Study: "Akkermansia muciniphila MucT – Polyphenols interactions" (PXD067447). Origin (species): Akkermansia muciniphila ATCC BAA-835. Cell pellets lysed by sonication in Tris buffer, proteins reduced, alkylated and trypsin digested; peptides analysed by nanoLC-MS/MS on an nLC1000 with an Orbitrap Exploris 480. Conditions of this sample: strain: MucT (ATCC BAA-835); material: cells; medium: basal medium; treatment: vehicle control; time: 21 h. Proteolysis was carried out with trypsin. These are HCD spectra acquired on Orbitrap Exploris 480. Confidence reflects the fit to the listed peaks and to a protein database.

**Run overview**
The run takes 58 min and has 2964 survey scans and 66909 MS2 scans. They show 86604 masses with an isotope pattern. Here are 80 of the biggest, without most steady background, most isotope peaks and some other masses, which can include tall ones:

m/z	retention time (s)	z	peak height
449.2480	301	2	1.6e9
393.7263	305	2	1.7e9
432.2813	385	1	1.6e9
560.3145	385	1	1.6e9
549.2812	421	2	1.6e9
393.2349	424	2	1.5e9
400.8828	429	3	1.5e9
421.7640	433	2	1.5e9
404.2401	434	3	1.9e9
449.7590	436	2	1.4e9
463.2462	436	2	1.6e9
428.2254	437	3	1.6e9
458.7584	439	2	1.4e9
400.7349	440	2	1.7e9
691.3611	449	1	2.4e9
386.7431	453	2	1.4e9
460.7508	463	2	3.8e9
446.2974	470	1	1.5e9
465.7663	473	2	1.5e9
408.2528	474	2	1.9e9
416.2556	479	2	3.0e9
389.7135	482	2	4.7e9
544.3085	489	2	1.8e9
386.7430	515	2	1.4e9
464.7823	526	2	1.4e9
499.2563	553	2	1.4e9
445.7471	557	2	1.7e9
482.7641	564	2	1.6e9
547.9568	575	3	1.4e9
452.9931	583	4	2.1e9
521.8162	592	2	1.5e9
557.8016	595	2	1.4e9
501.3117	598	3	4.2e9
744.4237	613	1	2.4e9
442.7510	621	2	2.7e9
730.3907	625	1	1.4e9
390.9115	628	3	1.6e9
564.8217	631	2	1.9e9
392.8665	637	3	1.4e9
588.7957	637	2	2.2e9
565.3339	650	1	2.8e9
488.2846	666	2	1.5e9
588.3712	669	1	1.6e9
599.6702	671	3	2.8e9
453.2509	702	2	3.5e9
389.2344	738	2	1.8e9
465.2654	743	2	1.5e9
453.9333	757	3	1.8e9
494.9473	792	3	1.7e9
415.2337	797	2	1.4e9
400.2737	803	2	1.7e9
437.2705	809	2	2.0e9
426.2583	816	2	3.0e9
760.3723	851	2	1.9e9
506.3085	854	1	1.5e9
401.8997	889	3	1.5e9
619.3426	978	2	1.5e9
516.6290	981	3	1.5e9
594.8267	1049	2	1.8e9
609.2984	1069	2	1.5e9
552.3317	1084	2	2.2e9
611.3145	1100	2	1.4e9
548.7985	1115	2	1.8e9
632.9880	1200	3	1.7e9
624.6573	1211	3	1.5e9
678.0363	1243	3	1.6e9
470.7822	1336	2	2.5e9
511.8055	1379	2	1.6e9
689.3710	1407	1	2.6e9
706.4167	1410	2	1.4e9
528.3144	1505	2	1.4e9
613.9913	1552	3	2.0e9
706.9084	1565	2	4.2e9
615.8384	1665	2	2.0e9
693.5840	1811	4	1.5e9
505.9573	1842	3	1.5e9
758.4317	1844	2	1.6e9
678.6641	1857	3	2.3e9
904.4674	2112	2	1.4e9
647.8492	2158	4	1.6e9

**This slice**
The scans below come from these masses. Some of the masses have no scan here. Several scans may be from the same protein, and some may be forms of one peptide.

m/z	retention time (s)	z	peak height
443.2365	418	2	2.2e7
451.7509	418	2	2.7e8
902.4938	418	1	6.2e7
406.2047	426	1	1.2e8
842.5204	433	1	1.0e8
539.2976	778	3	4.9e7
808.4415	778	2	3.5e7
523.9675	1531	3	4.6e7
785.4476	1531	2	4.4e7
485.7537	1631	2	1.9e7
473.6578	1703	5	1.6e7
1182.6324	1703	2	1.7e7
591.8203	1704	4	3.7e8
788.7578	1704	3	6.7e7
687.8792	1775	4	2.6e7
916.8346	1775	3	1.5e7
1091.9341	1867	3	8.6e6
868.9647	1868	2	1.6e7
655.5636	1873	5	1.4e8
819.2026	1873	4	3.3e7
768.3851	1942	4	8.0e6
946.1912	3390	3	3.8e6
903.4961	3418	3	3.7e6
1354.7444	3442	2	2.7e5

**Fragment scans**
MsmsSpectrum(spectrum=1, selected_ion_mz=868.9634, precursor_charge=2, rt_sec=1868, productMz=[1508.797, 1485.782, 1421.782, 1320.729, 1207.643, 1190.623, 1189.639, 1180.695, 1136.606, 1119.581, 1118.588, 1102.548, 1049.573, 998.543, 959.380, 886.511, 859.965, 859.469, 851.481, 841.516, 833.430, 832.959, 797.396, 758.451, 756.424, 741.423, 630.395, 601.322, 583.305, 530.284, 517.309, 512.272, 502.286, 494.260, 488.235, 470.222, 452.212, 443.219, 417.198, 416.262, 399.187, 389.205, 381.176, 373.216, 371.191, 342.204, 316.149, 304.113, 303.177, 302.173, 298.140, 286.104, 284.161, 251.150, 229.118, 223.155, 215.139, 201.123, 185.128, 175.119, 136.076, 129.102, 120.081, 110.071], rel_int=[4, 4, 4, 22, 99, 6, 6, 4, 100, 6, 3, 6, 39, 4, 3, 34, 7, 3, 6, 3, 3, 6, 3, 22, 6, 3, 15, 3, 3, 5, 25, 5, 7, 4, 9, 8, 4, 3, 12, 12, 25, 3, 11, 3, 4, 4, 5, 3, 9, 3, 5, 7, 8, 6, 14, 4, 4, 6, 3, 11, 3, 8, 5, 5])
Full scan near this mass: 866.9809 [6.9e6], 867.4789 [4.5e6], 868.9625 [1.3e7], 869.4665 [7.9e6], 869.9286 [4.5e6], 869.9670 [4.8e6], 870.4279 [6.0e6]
Rank 1: LDSTLASYQQLTLQR
Match probability: 99%
Close rivals: n/a
Ion assignments: imm(Y) = 136.08, y1 = 175.12, internal-LA = 185.13, a2 = 201.12, internal-TL = 215.14, b2 = 229.12, internal-STL-H2O = 284.16, internal-DST-H2O = 286.10, b3-H2O = 298.14, internal-STL = 302.17, y2 = 303.18, internal-DST = 304.11, b3 = 316.15, a4 = 389.21, b4-H2O = 399.19, y3 = 416.26, b4 = 417.20, a5 = 502.29, b5-H2O = 512.27, y4 = 517.31, b5 = 530.28, b6-H2O = 583.31, b6 = 601.32, y5 = 630.40, y6-NH3 = 741.42, y6 = 758.45, p-H2O++ = 859.97, y7 = 886.51, y8 = 1049.57, y9-H2O = 1118.59, y9-NH3 = 1119.58, y9 = 1136.61, y10-H2O = 1189.64, y10-NH3 = 1190.62, y10 = 1207.64, y11 = 1320.73, y12 = 1421.78, y13 = 1508.80

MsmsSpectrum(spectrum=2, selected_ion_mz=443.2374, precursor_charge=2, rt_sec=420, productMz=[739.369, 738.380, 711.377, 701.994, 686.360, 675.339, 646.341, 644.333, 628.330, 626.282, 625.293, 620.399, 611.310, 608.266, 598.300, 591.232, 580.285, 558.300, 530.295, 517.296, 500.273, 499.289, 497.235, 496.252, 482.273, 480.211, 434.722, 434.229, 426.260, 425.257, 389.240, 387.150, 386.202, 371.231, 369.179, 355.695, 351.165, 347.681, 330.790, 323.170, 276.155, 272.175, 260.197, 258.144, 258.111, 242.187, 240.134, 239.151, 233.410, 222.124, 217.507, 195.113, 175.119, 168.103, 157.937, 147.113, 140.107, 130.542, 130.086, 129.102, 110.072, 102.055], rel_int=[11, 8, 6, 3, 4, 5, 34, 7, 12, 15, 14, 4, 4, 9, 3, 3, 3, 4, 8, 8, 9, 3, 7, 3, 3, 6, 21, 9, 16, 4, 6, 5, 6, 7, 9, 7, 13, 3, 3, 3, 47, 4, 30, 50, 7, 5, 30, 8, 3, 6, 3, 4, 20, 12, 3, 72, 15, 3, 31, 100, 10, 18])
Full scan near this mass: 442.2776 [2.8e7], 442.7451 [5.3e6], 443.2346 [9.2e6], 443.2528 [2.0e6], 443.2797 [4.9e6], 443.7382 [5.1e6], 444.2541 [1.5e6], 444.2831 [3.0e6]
Rank 1: (pyro)-QKEQELK
Match probability: 99%
Close rivals: n/a
Ion assignments: imm(E) = 102.06, y1-H2O = 129.10, y1-NH3 = 130.09, y1 = 147.11, b2-H2O = 222.12, b2 = 240.13, y2-H2O = 242.19, internal-KE = 258.14, y2 = 260.20, b3-H2O = 351.17, b3 = 369.18, y3-H2O = 371.23, internal-KEQ = 386.20, internal-EQE = 387.15, y3 = 389.24, p-H2O++ = 434.23, p-NH3++ = 434.72, b4-NH3 = 480.21, b4 = 497.24, y4-H2O = 499.29, y4-NH3 = 500.27, y4 = 517.30, b5-H2O = 608.27, b5 = 626.28, y5-H2O = 628.33, y5 = 646.34, b6 = 739.37

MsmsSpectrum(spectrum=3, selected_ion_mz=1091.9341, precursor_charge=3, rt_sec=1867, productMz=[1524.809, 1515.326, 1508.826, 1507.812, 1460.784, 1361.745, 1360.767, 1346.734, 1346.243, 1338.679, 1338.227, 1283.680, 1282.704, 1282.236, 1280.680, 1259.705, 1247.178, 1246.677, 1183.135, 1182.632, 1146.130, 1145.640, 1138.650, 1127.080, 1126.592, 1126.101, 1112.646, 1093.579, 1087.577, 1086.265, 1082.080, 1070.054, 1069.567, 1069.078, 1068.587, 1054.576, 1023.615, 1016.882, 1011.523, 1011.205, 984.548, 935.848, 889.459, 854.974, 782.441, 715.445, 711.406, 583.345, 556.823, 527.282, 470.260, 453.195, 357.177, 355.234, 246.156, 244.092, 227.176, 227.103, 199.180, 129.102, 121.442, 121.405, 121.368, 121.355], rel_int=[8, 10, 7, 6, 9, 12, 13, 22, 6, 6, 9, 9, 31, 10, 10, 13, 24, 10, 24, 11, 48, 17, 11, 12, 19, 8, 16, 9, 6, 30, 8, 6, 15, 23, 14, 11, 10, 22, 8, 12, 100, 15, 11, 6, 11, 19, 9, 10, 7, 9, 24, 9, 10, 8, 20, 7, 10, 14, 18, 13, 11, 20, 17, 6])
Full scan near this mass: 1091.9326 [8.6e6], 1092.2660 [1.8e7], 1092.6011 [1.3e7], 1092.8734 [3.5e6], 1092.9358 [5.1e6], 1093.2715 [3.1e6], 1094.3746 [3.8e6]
Rank 1: IIQDLQAKIDGNKESLFTFKPGDVKLEAR
Match probability: 99%
Close rivals: n/a
Ion assignments: a2 = 199.18, b2 = 227.18, internal-QD = 244.09, y2 = 246.16, b3 = 355.23, internal-IQD = 357.18, b4 = 470.26, y10++ = 556.82, b5 = 583.35, b6 = 711.41, y6 = 715.45, b7 = 782.44, y9 = 984.55, b9 = 1023.62, y19++ = 1068.59, p-NH3+++ = 1086.27, y10 = 1112.65, y20++ = 1126.10, b10 = 1138.65, b20++ = 1145.64, y21++ = 1182.63, y21++ 13C = 1183.14, y22++ = 1246.68, y22++ 13C = 1247.18, y11 = 1259.71, y24++ = 1346.24, y12 = 1360.77, y13 = 1507.81, y13 13C = 1508.83, y27-H2O++ = 1515.33

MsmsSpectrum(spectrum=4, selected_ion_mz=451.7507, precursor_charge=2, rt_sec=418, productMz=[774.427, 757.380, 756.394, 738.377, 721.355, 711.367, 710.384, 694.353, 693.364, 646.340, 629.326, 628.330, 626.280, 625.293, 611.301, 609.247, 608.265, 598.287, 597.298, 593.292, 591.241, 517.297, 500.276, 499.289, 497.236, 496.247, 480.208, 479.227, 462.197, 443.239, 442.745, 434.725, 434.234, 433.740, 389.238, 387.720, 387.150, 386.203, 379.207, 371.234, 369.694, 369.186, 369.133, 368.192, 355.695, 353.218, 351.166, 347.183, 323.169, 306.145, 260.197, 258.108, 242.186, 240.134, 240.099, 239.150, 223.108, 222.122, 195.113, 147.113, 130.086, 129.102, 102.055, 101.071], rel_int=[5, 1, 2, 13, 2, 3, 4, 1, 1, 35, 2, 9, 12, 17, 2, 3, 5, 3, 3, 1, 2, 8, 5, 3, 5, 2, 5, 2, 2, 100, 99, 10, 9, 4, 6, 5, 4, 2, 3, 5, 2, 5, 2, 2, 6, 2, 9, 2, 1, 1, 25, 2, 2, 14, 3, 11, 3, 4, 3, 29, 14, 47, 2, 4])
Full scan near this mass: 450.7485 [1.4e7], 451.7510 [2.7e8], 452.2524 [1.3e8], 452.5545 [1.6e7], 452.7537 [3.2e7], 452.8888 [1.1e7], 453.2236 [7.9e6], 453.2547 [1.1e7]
Relative to scan 2, the neutral mass is about 17.03 Da heavier. Recurring here: that scan's y1, y2, y3, y4 and y5. Moved by the same mass: scan 2's b3 to 386.20, b6 to 756.39.
Rank 1: QKEQELK
Match probability: 99%
Close rivals: n/a
Ion assignments: a1 = 101.07, imm(E) = 102.06, y1-H2O = 129.10, y1-NH3 = 130.09, y1 = 147.11, b2-H2O = 239.15, internal-EQ-H2O = 240.10, b2-NH3 = 240.13, y2-H2O = 242.19, internal-EQ = 258.11, y2 = 260.20, b3-H2O = 368.19, b6-H2O++ = 369.69, y6-NH3++ = 379.21, b3 = 386.20, internal-EQE = 387.15, y6++ = 387.72, y3 = 389.24, p-H2O++ = 442.75, p-NH3++ = 443.24, b4-H2O = 496.25, b4-NH3 = 497.24, y4-H2O = 499.29, y4 = 517.30, b5-H2O = 625.29, b5-NH3 = 626.28, y5-H2O = 628.33, y5 = 646.34, b6-H2O = 738.38, b6 = 756.39, y6 = 774.43

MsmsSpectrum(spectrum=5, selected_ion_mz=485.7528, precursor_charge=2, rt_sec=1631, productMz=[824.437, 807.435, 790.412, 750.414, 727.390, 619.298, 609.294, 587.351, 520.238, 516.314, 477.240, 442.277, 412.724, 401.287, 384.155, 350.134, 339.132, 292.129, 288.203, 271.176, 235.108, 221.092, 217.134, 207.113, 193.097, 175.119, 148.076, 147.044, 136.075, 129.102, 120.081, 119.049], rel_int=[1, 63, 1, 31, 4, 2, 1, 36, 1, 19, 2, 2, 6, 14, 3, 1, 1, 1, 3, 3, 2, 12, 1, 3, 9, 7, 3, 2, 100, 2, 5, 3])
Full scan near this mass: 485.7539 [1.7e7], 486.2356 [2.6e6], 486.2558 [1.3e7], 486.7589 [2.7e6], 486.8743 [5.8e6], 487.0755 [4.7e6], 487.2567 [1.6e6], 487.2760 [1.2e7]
Rank 1: YGYADIIR
Match probability: 99%
Close rivals: n/a
Ion assignments: imm(Y) = 136.08, y1 = 175.12, a2 = 193.10, internal-YA-CO = 207.11, b2 = 221.09, internal-YA = 235.11, y2-NH3 = 271.18, y2 = 288.20, internal-GYA = 292.13, internal-YAD = 350.13, b3 = 384.16, y3 = 401.29, p-NH3++ = 477.24, y4 = 516.31, y5 = 587.35, y6 = 750.41, y7-NH3 = 790.41, y7 = 807.44

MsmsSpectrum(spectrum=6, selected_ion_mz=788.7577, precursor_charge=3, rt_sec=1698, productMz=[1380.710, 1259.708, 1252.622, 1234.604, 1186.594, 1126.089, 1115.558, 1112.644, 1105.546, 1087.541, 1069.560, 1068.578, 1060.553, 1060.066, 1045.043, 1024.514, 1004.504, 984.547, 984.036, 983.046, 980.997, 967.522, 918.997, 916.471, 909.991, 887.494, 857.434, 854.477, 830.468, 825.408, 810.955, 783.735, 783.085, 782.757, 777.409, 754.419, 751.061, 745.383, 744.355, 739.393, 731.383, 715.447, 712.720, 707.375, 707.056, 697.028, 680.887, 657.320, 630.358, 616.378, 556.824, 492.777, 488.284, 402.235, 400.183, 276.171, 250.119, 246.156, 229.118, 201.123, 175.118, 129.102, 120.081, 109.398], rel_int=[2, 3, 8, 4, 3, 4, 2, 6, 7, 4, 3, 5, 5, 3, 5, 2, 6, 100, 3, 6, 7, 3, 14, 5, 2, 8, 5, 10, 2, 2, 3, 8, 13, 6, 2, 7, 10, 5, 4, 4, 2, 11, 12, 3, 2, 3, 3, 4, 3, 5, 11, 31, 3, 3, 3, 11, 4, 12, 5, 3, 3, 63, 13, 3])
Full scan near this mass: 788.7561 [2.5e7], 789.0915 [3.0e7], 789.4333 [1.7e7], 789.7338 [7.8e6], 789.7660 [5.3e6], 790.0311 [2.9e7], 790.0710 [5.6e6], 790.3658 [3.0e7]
Relative to scan 3, this peptide measures about 909.53 Da lighter. The peaks in common include that scan's y2, y6, y9, y10, y10++, y11, y19++ and y20++. Shifted by that mass: that scan's b10 to 229.12 (b2 here).
Rank 1: IDGNKESLFTFKPGDVKLEAR
Match probability: 99%
Close rivals: n/a
Ion assignments: imm(F) = 120.08, y1 = 175.12, a2 = 201.12, b2 = 229.12, y2 = 246.16, internal-FK = 276.17, b4 = 400.18, y4 = 488.28, y9++ = 492.78, y10++ = 556.82, y5 = 616.38, y11++ = 630.36, b6 = 657.32, y12++ = 680.89, y19+++ = 712.72, y6 = 715.45, b13++ = 739.39, b7 = 744.36, y20+++ = 751.06, y13++ = 754.42, p-H2O+++ = 782.76, p-NH3+++ = 783.09, y14++ = 810.96, b15++ = 825.41, y7 = 830.47, y15++ = 854.48, b8 = 857.43, y8 = 887.49, y16-H2O++ = 909.99, y16++ = 919.00, y9-NH3 = 967.52, y17++ = 983.05, y9 = 984.55, b9 = 1004.50, b19++ = 1060.07, y19++ = 1068.58, b10-H2O = 1087.54, b10 = 1105.55, y10 = 1112.64, y20++ = 1126.09, b11-H2O = 1234.60, b11 = 1252.62, y11 = 1259.71, b12 = 1380.71

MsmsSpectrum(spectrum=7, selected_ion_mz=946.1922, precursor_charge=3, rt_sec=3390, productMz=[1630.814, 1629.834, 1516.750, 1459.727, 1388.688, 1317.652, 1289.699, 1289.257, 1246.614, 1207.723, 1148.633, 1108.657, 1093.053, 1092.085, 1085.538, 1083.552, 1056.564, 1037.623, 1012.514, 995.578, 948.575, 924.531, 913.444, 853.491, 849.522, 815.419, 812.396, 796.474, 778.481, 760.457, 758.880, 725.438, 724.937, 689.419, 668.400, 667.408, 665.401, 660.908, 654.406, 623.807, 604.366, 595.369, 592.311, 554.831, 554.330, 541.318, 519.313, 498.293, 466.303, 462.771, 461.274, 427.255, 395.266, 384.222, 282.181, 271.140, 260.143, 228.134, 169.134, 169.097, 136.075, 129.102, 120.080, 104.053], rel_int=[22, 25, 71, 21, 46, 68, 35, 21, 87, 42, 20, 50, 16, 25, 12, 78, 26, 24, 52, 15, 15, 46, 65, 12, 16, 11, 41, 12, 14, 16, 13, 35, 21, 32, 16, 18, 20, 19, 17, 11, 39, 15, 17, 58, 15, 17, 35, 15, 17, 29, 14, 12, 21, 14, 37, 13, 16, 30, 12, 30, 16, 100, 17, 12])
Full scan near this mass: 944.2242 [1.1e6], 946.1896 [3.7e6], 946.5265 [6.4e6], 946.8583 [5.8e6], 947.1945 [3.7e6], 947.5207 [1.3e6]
Rank 1: KMPAIIAGAAIAVLGAAAYAVTGYMGEKK
Match probability: 99%
Close rivals: n/a
Ion assignments: imm(M) = 104.05, y1-H2O = 129.10, imm(Y) = 136.08, internal-PA = 169.10, b2 = 260.14, internal-AGAA = 271.14, internal-PAI = 282.18, internal-PAII = 395.27, b9++ = 427.26, y4 = 461.27, b10++ = 462.77, internal-PAIIA = 466.30, b11++ = 519.31, b5 = 541.32, b12++ = 554.83, y5 = 592.31, b13++ = 604.37, y11++ = 623.81, b6 = 654.41, b14++ = 660.91, b15++ = 689.42, b16++ = 724.94, b7 = 725.44, y15++ = 758.88, b17++ = 760.46, y7 = 812.40, y16++ = 815.42, b9 = 853.49, y8 = 913.44, b10 = 924.53, y9 = 1012.51, b11 = 1037.62, y22++ = 1056.56, y10 = 1083.55, y23++ = 1092.09, b12 = 1108.66, y24++ = 1148.63, b13 = 1207.72, y11 = 1246.61, y12 = 1317.65, y13 = 1388.69, y14 = 1459.73, y15 = 1516.75, y16 = 1629.83

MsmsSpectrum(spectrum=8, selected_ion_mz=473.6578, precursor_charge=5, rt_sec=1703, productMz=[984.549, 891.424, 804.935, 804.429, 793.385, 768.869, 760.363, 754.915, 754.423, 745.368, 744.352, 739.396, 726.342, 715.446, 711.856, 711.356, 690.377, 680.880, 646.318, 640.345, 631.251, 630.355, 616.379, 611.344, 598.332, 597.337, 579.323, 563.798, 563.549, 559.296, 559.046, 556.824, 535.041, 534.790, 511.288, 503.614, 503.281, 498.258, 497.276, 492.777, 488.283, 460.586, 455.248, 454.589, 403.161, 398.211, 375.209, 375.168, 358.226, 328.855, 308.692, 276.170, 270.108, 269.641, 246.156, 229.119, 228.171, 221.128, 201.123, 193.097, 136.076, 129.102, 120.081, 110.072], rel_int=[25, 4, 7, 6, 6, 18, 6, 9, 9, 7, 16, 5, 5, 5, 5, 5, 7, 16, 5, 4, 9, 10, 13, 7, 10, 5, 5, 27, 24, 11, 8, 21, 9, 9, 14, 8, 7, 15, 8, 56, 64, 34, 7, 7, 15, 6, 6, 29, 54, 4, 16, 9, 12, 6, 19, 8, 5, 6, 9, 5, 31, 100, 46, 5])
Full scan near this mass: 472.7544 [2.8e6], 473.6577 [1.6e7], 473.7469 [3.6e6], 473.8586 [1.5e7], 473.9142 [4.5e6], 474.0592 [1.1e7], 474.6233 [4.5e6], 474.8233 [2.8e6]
The same neutral mass as scan 6, in a different charge state and at about the same time. The peaks in common include scan 6's y5, y6, y9, y9++, y10++, y11++, y12++ and y13++.
Rank 1: IDGNKESLFTFKPGDVKLEAR
Match probability: 99%
Close rivals: n/a
Ion assignments: imm(F) = 120.08, a2 = 201.12, internal-VK = 228.17, b2 = 229.12, y2 = 246.16, internal-PGD = 270.11, internal-FK = 276.17, y5++ = 308.69, y9+++ = 328.86, y6++ = 358.23, y4 = 488.28, y9++ = 492.78, y13+++ = 503.28, y13+++ 13C = 503.61, y10++ = 556.82, y5 = 616.38, y11++ = 630.36, y12++ = 680.88, y6 = 715.45, b7-H2O = 726.34, b13++ = 739.40, b7 = 744.35, y13++ = 754.42, y9 = 984.55

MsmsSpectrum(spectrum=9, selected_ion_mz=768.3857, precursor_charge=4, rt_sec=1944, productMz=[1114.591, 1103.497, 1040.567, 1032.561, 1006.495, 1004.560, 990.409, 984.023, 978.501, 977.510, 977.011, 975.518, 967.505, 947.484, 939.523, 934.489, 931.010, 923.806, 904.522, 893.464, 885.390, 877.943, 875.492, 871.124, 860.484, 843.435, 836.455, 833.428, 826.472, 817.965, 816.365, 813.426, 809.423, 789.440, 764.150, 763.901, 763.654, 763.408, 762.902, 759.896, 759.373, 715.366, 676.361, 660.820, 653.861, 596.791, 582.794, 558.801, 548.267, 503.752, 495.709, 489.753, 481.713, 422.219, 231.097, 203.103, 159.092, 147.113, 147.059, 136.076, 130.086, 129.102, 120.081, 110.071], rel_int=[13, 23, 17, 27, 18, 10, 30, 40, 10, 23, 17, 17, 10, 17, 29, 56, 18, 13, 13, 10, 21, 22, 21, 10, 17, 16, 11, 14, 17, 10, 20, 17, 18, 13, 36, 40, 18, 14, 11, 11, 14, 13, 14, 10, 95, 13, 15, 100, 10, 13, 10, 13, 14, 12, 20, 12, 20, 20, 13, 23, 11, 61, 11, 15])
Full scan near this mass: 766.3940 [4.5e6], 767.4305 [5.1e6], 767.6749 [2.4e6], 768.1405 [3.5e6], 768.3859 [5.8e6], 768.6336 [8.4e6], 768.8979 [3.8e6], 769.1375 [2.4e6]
Rank 1: TEASANASSEDEAGVYSVNAIRLTGFVRR
Match probability: 90%
Close rivals: n/a
Ion assignments: imm(F) = 120.08, imm(Y) = 136.08, a2 = 203.10, b2 = 231.10, y22+++ = 809.42, y14-NH3++ = 817.97, y14++ = 826.47, y24+++ = 871.12, y16++ = 904.52, y26+++ = 923.81, y27+++ = 947.48, y18++ = 1004.56, b22-NH3++ = 1103.50

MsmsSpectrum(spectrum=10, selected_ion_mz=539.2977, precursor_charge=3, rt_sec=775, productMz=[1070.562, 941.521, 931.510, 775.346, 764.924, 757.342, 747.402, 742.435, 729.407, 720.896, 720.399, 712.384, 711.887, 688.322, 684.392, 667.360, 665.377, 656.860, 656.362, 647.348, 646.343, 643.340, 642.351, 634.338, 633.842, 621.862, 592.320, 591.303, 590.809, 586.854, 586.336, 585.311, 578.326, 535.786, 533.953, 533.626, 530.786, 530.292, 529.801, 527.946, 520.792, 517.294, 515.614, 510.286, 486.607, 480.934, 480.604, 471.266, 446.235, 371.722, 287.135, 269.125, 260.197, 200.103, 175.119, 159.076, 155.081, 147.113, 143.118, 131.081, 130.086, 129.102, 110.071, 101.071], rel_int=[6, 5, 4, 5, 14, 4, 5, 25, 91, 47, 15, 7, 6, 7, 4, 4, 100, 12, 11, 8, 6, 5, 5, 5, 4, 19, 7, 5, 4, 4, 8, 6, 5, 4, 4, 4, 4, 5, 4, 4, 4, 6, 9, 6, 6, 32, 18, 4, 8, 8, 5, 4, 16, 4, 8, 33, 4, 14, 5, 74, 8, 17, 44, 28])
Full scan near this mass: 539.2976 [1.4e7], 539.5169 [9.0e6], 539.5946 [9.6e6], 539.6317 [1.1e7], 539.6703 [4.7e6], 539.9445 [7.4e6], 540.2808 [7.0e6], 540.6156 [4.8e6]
Relative to scan 4, this peptide measures about 713.38 Da heavier. The peaks in common include that scan's y1, y2, y4 and y5.
Rank 1: SAQSALRQKEQELK
Match probability: 99%
Close rivals: n/a
Ion assignments: imm(Q) = 101.07, y1-H2O = 129.10, y1-NH3 = 130.09, a2 = 131.08, y1 = 147.11, b2 = 159.08, internal-AQ = 200.10, y2 = 260.20, b3-H2O = 269.13, b3 = 287.14, y12+++ = 486.61, y13+++ = 510.29, y4 = 517.29, y8-H2O++ = 520.79, y8++ = 529.80, p-NH3+++ = 533.63, y10++ = 621.86, y5 = 646.34, y11-NH3++ = 656.86, y11++ = 665.38, y12-H2O++ = 720.40, y12-NH3++ = 720.90, y12++ = 729.41, y13++ = 764.92
Another precursor seems to contribute: RTGGVGGCSTPGRVWK (3+, m/z 539.94): b5 = 471.27, b7 = 585.31, b8 = 688.32, y6 = 742.44, b9 = 775.35

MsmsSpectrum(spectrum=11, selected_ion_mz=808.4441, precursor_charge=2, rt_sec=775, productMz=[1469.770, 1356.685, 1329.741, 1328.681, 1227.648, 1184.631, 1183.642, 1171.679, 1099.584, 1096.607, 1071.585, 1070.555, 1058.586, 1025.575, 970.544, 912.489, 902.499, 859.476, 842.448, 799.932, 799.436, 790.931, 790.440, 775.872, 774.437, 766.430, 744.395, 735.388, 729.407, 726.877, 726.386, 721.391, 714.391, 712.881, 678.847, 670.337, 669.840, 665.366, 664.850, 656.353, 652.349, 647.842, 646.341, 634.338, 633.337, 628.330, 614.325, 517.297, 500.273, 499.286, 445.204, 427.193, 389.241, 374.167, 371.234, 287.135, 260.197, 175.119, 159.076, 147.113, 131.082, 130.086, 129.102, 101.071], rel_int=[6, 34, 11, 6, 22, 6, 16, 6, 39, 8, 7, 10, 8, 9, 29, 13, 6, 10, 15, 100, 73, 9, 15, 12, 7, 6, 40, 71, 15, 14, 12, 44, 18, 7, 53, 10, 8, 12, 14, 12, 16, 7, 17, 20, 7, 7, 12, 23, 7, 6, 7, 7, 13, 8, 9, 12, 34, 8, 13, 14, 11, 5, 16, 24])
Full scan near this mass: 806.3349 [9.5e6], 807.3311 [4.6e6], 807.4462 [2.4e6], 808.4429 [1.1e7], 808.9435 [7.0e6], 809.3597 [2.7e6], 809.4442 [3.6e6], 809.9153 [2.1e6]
Same neutral mass as scan 10, in a different charge state and at about the same time. Recurring here: that scan's b2, b3, y1, y2, y4, y5 and y12++.
Rank 1: SAQSALRQKEQELK
Match probability: 99%
Close rivals: n/a
Ion assignments: imm(Q) = 101.07, y1-H2O = 129.10, y1-NH3 = 130.09, a2 = 131.08, y1 = 147.11, b2 = 159.08, y2 = 260.20, b3 = 287.14, b4 = 374.17, y3 = 389.24, b5-H2O = 427.19, b5 = 445.20, y4-H2O = 499.29, y4-NH3 = 500.27, y4 = 517.30, b11++ = 614.33, y5-H2O = 628.33, y5 = 646.34, b12-H2O++ = 669.84, b12-NH3++ = 670.34, b12++ = 678.85, b7 = 714.39, b13-H2O++ = 726.39, b13-NH3++ = 726.88, y12++ = 729.41, b13++ = 735.39, y6 = 774.44, p-H2O++ = 799.44, p-NH3++ = 799.93, b8 = 842.45, y7 = 902.50, b9 = 970.54, y8 = 1058.59, a10 = 1071.59, b10 = 1099.58, y9 = 1171.68, b11 = 1227.65, y11 = 1329.74, b12 = 1356.69, b13 = 1469.77

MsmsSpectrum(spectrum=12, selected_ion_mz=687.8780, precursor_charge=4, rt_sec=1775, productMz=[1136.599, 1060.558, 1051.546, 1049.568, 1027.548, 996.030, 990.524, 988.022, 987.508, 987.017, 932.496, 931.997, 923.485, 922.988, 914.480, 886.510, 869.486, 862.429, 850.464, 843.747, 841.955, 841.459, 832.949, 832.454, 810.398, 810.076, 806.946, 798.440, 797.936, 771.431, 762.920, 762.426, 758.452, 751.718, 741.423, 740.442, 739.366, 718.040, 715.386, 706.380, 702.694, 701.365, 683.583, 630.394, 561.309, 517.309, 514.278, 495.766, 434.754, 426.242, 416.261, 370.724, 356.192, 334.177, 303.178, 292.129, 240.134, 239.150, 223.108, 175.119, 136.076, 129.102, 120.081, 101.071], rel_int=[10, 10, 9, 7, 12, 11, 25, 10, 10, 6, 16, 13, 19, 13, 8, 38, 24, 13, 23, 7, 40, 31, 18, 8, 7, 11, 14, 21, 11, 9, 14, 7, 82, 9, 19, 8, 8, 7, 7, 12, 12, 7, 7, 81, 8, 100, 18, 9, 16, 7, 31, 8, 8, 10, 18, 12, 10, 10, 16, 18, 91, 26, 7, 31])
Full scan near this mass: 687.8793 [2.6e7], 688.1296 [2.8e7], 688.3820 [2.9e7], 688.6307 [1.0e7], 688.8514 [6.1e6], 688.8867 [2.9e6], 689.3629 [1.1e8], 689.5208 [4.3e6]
Against scan 1, this peptide measures about 1011.57 Da heavier. Shared peaks include that scan's y2, y3, y4, y5, y6, y7, y8 and y9.
Rank 1: QKEQELKKLDSTLASYQQLTLQR
Match probability: 90%
Close rivals: n/a
Ion assignments: a1 = 101.07, b2-H2O++ = 120.08, imm(Y) = 136.08, y1 = 175.12, b2-H2O = 239.15, b2-NH3 = 240.13, internal-YQ = 292.13, y2 = 303.18, y6-H2O++ = 370.72, y3 = 416.26, y7-H2O++ = 434.75, y4 = 517.31, y5 = 630.39, b12-NH3++ = 706.38, b6-NH3 = 739.37, y6-H2O = 740.44, y6-NH3 = 741.42, y6 = 758.45, b13-H2O++ = 762.43, b13-NH3++ = 762.92, b13++ = 771.43, b14-H2O++ = 797.94, b14-NH3++ = 798.44, b14++ = 806.95, b15-H2O++ = 841.46, b15-NH3++ = 841.96, b15++ = 850.46, y7-NH3 = 869.49, y7 = 886.51, b16-H2O++ = 922.99, b16-NH3++ = 923.49, b16++ = 932.00, b16++ 13C = 932.50, b17-H2O++ = 987.02, b17-NH3++ = 987.51, b17++ = 996.03, y8 = 1049.57, b18-NH3++ = 1051.55, y9 = 1136.60

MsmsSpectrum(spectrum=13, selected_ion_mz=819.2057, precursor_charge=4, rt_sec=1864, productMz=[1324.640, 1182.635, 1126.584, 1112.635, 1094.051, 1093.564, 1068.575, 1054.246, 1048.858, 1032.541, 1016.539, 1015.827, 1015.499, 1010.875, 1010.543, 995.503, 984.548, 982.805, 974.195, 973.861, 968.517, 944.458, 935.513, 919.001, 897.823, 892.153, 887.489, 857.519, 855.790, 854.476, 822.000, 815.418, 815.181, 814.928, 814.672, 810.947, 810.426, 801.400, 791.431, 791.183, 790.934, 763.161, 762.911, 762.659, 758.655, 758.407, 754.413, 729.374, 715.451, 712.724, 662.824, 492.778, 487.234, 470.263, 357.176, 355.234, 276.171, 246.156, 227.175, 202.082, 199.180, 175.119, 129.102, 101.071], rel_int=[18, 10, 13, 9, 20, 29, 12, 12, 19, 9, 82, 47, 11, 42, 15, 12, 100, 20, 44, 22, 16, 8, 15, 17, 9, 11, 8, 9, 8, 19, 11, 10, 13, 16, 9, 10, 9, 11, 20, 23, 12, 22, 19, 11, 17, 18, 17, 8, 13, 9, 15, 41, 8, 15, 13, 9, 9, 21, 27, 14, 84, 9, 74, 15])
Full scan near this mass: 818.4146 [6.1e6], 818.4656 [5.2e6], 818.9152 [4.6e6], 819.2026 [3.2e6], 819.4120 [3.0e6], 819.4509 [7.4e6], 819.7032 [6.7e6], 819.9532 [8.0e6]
Same neutral mass as scan 3, at another charge and at about the same time. Shared peaks include scan 3's b3, b4, y2, y6, y9, y10, y19++ and y21++.
Rank 1: IIQDLQAKIDGNKESLFTFKPGDVKLEAR
Match probability: 99%
Close rivals: n/a
Ion assignments: imm(Q) = 101.07, y1 = 175.12, a2 = 199.18, b2 = 227.18, y2 = 246.16, internal-FK = 276.17, b3 = 355.23, internal-IQD = 357.18, b4 = 470.26, y9++ = 492.78, y19+++ = 712.72, y6 = 715.45, y13++ = 754.41, y27++++ = 762.66, y27++++ 13C = 762.91, y27++++ 13C2 = 763.16, y28++++ = 790.93, y28++++ 13C = 791.18, y28++++ 13C2 = 791.43, y14++ = 810.95, y15++ = 854.48, y8 = 887.49, y24+++ = 897.82, y16++ = 919.00, y25+++ = 935.51, y26+++ = 973.86, y26+++ 13C = 974.20, y9 = 984.55, y27+++ = 1016.54, y28+++ = 1054.25, y19++ = 1068.58, y10 = 1112.64, y21++ = 1182.64

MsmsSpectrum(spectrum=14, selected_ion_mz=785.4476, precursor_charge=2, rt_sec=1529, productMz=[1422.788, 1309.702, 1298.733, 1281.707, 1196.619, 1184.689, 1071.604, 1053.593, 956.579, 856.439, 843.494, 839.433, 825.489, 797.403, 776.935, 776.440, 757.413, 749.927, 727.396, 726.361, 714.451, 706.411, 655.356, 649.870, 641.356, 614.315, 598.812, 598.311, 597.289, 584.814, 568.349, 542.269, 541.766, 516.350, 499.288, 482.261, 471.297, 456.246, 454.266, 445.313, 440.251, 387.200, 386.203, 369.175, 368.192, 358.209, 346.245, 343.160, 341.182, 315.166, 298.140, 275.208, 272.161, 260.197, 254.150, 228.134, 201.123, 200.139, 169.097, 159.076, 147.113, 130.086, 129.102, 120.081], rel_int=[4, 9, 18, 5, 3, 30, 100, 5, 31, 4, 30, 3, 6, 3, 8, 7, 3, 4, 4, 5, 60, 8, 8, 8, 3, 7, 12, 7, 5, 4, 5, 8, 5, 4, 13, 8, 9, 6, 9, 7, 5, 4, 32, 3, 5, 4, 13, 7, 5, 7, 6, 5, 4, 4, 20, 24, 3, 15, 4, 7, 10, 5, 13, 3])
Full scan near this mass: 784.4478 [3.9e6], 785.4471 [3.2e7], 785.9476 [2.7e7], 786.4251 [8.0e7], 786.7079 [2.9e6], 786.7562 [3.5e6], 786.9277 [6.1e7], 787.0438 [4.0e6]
Rank 1: ASLNIDLEPTAVAKK
Match probability: 99%
Close rivals: n/a
Ion assignments: y1-H2O = 129.10, y1-NH3 = 130.09, y1 = 147.11, b2 = 159.08, internal-AK = 200.14, internal-SL = 201.12, internal-LN = 228.13, b3-H2O = 254.15, b3 = 272.16, y2 = 275.21, internal-SLN = 315.17, internal-NID = 343.16, y3 = 346.25, a4 = 358.21, b4-H2O = 368.19, b4-NH3 = 369.18, b4 = 386.20, internal-PTAVA = 440.25, y4 = 445.31, internal-LNID = 456.25, b5-NH3 = 482.26, b5 = 499.29, y5 = 516.35, internal-PTAVAK = 568.35, b6-NH3 = 597.29, b6 = 614.32, y12-NH3++ = 641.36, y12++ = 649.87, y13++ = 706.41, y7 = 714.45, b7 = 727.40, y14++ = 749.93, p-H2O++ = 776.44, p-NH3++ = 776.94, y8-H2O = 825.49, y8 = 843.49, b8 = 856.44, y9 = 956.58, y10-H2O = 1053.59, y10 = 1071.60, y11 = 1184.69, y12-NH3 = 1281.71, y12 = 1298.73

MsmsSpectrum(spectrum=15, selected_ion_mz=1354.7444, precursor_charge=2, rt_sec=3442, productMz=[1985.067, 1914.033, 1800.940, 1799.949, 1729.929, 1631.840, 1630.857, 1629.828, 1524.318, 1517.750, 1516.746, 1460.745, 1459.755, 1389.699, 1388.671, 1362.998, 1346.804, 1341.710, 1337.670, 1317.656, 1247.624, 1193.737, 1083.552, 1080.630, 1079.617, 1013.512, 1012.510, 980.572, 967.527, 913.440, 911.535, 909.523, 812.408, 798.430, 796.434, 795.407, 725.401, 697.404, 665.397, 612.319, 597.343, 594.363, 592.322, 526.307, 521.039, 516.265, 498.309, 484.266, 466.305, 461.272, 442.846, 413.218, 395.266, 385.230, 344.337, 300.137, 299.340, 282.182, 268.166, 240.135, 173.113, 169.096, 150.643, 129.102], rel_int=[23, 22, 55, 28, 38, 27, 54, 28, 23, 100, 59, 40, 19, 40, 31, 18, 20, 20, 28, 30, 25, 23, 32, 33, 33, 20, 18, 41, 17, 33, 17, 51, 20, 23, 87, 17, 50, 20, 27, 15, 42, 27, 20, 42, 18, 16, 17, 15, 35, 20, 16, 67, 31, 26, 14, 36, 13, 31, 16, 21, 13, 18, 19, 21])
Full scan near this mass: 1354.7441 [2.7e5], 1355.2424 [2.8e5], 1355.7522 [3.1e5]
Relative to scan 7, the neutral mass is about 128.08 Da lighter. The peaks in common include scan 7's y7, y8, y9, y10, y12, y13, y15 and y16. Shifted by that mass: scan 7's b7 to 597.34 (b6 here), b9 to 725.40 (b8 here), b10 to 796.43 (b9 here), b11 to 909.52 (b10 here), b12 to 980.57 (b11 here).
Rank 1: MPAIIAGAAIAVLGAAAYAVTGYMGEKK
Match probability: 90%
Close rivals: n/a
Ion assignments: y1-H2O = 129.10, internal-PA = 169.10, internal-PAI = 282.18, b3 = 300.14, internal-PAII = 395.27, b4 = 413.22, y4 = 461.27, internal-PAIIA = 466.31, a5 = 498.31, b5 = 526.31, y5 = 592.32, b6 = 597.34, a8 = 697.40, b8 = 725.40, b9 = 796.43, y7 = 812.41, b10 = 909.52, y8 = 913.44, b11 = 980.57, y9 = 1012.51, y9 13C = 1013.51, b12 = 1079.62, b12 13C = 1080.63, y10 = 1083.55, y12 = 1317.66, y13 = 1388.67, y15 = 1516.75, y15 13C = 1517.75, y16 = 1629.83, y18 = 1799.95, y18 13C = 1800.94

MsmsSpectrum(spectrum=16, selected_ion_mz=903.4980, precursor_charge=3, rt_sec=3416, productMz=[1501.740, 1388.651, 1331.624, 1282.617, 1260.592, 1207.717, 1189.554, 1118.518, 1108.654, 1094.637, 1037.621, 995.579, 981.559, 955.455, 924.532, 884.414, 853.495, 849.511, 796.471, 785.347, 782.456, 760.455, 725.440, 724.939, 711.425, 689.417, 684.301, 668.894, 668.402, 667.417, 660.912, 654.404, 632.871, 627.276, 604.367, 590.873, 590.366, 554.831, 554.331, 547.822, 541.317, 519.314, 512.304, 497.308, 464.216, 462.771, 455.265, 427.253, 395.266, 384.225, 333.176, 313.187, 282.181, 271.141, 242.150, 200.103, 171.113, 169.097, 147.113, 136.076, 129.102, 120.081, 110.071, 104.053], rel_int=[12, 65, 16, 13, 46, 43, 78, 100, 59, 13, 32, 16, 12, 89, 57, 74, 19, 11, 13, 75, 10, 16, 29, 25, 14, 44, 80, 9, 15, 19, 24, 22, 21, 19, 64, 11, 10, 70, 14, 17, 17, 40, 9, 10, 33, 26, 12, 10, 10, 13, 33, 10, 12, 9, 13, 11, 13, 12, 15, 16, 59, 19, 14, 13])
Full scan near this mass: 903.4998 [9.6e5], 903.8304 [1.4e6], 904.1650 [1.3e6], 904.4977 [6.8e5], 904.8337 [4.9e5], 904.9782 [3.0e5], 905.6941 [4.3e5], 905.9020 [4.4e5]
Relative to scan 7, the neutral mass is about 128.08 Da lighter. The peaks in common include scan 7's b12, b12++, b13, b13++, b14++, b15++, b16++ and b17++. Shifted by that mass: scan 7's y7 to 684.30 (y6 here), y8 to 785.35 (y7 here), y9 to 884.41 (y8 here), y10 to 955.46 (y9 here), y11 to 1118.52 (y10 here).
Rank 1: KMPAIIAGAAIAVLGAAAYAVTGYMGEK
Match probability: 90%
Close rivals: n/a
Ion assignments: imm(M) = 104.05, y1-H2O = 129.10, imm(Y) = 136.08, y1 = 147.11, internal-PA = 169.10, internal-AV = 171.11, internal-AGA = 200.10, internal-IAG = 242.15, internal-AGAA = 271.14, internal-PAI = 282.18, internal-IAGA = 313.19, y3 = 333.18, internal-PAII = 395.27, b9++ = 427.25, b10++ = 462.77, y4 = 464.22, b11++ = 519.31, b5 = 541.32, b12++ = 554.83, b13++ = 604.37, y5 = 627.28, b6 = 654.40, b14++ = 660.91, y6 = 684.30, b15++ = 689.42, b16++ = 724.94, b7 = 725.44, b17++ = 760.46, b8 = 782.46, y7 = 785.35, b9 = 853.50, y8 = 884.41, b10 = 924.53, y9 = 955.46, b11 = 1037.62, b12 = 1108.65, y10 = 1118.52, y11 = 1189.55, b13 = 1207.72, y12 = 1260.59, y13 = 1331.62, y14 = 1388.65, y15 = 1501.74

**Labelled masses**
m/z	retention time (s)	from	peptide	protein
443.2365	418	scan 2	(pyro)-QKEQELK	Cell division protein FtsA (B2UR42)
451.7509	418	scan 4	QKEQELK	Cell division protein FtsA (B2UR42)
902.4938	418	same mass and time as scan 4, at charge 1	QKEQELK	Cell division protein FtsA (B2UR42)
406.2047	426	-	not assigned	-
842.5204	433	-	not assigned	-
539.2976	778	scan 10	SAQSALRQKEQELK	Cell division protein FtsA (B2UR42)
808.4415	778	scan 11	SAQSALRQKEQELK	Cell division protein FtsA (B2UR42)
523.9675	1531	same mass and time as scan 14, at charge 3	ASLNIDLEPTAVAKK	Cell division protein FtsA (B2UR42)
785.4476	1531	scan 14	ASLNIDLEPTAVAKK	Cell division protein FtsA (B2UR42)
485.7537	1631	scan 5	YGYADIIR	Cell division protein FtsA (B2UR42)
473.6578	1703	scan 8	IDGNKESLFTFKPGDVKLEAR	Cell division protein FtsA (B2UR42)
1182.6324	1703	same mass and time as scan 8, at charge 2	IDGNKESLFTFKPGDVKLEAR	Cell division protein FtsA (B2UR42)
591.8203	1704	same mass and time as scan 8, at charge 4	IDGNKESLFTFKPGDVKLEAR	Cell division protein FtsA (B2UR42)
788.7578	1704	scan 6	IDGNKESLFTFKPGDVKLEAR	Cell division protein FtsA (B2UR42)
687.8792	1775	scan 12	QKEQELKKLDSTLASYQQLTLQR	Cell division protein FtsA (B2UR42)
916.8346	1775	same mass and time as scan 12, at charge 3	QKEQELKKLDSTLASYQQLTLQR	Cell division protein FtsA (B2UR42)
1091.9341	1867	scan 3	IIQDLQAKIDGNKESLFTFKPGDVKLEAR	Cell division protein FtsA (B2UR42)
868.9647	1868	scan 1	LDSTLASYQQLTLQR	Cell division protein FtsA (B2UR42)
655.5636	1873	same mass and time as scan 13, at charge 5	IIQDLQAKIDGNKESLFTFKPGDVKLEAR	Cell division protein FtsA (B2UR42)
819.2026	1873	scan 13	IIQDLQAKIDGNKESLFTFKPGDVKLEAR	Cell division protein FtsA (B2UR42)
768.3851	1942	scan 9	TEASANASSEDEAGVYSVNAIRLTGFVRR	Cell division protein FtsA (B2UR42)
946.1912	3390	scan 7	KMPAIIAGAAIAVLGAAAYAVTGYMGEKK	Cell division protein FtsA (B2UR42)
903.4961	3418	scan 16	KMPAIIAGAAIAVLGAAAYAVTGYMGEK	Cell division protein FtsA (B2UR42)
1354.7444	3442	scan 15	MPAIIAGAAIAVLGAAAYAVTGYMGEKK	Cell division protein FtsA (B2UR42)

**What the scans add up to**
- Scans 1, 2, 3, 4, 5, 6, 7, 8, 9, 10, 11, 12, 13, 14, 15 and 16: 12 peptides of Cell division protein FtsA (Amuc_1101, B2UR42). These scans cover residues 335-349, 355-383, 400-437, 493-521 and 528-556 of its 594 residues.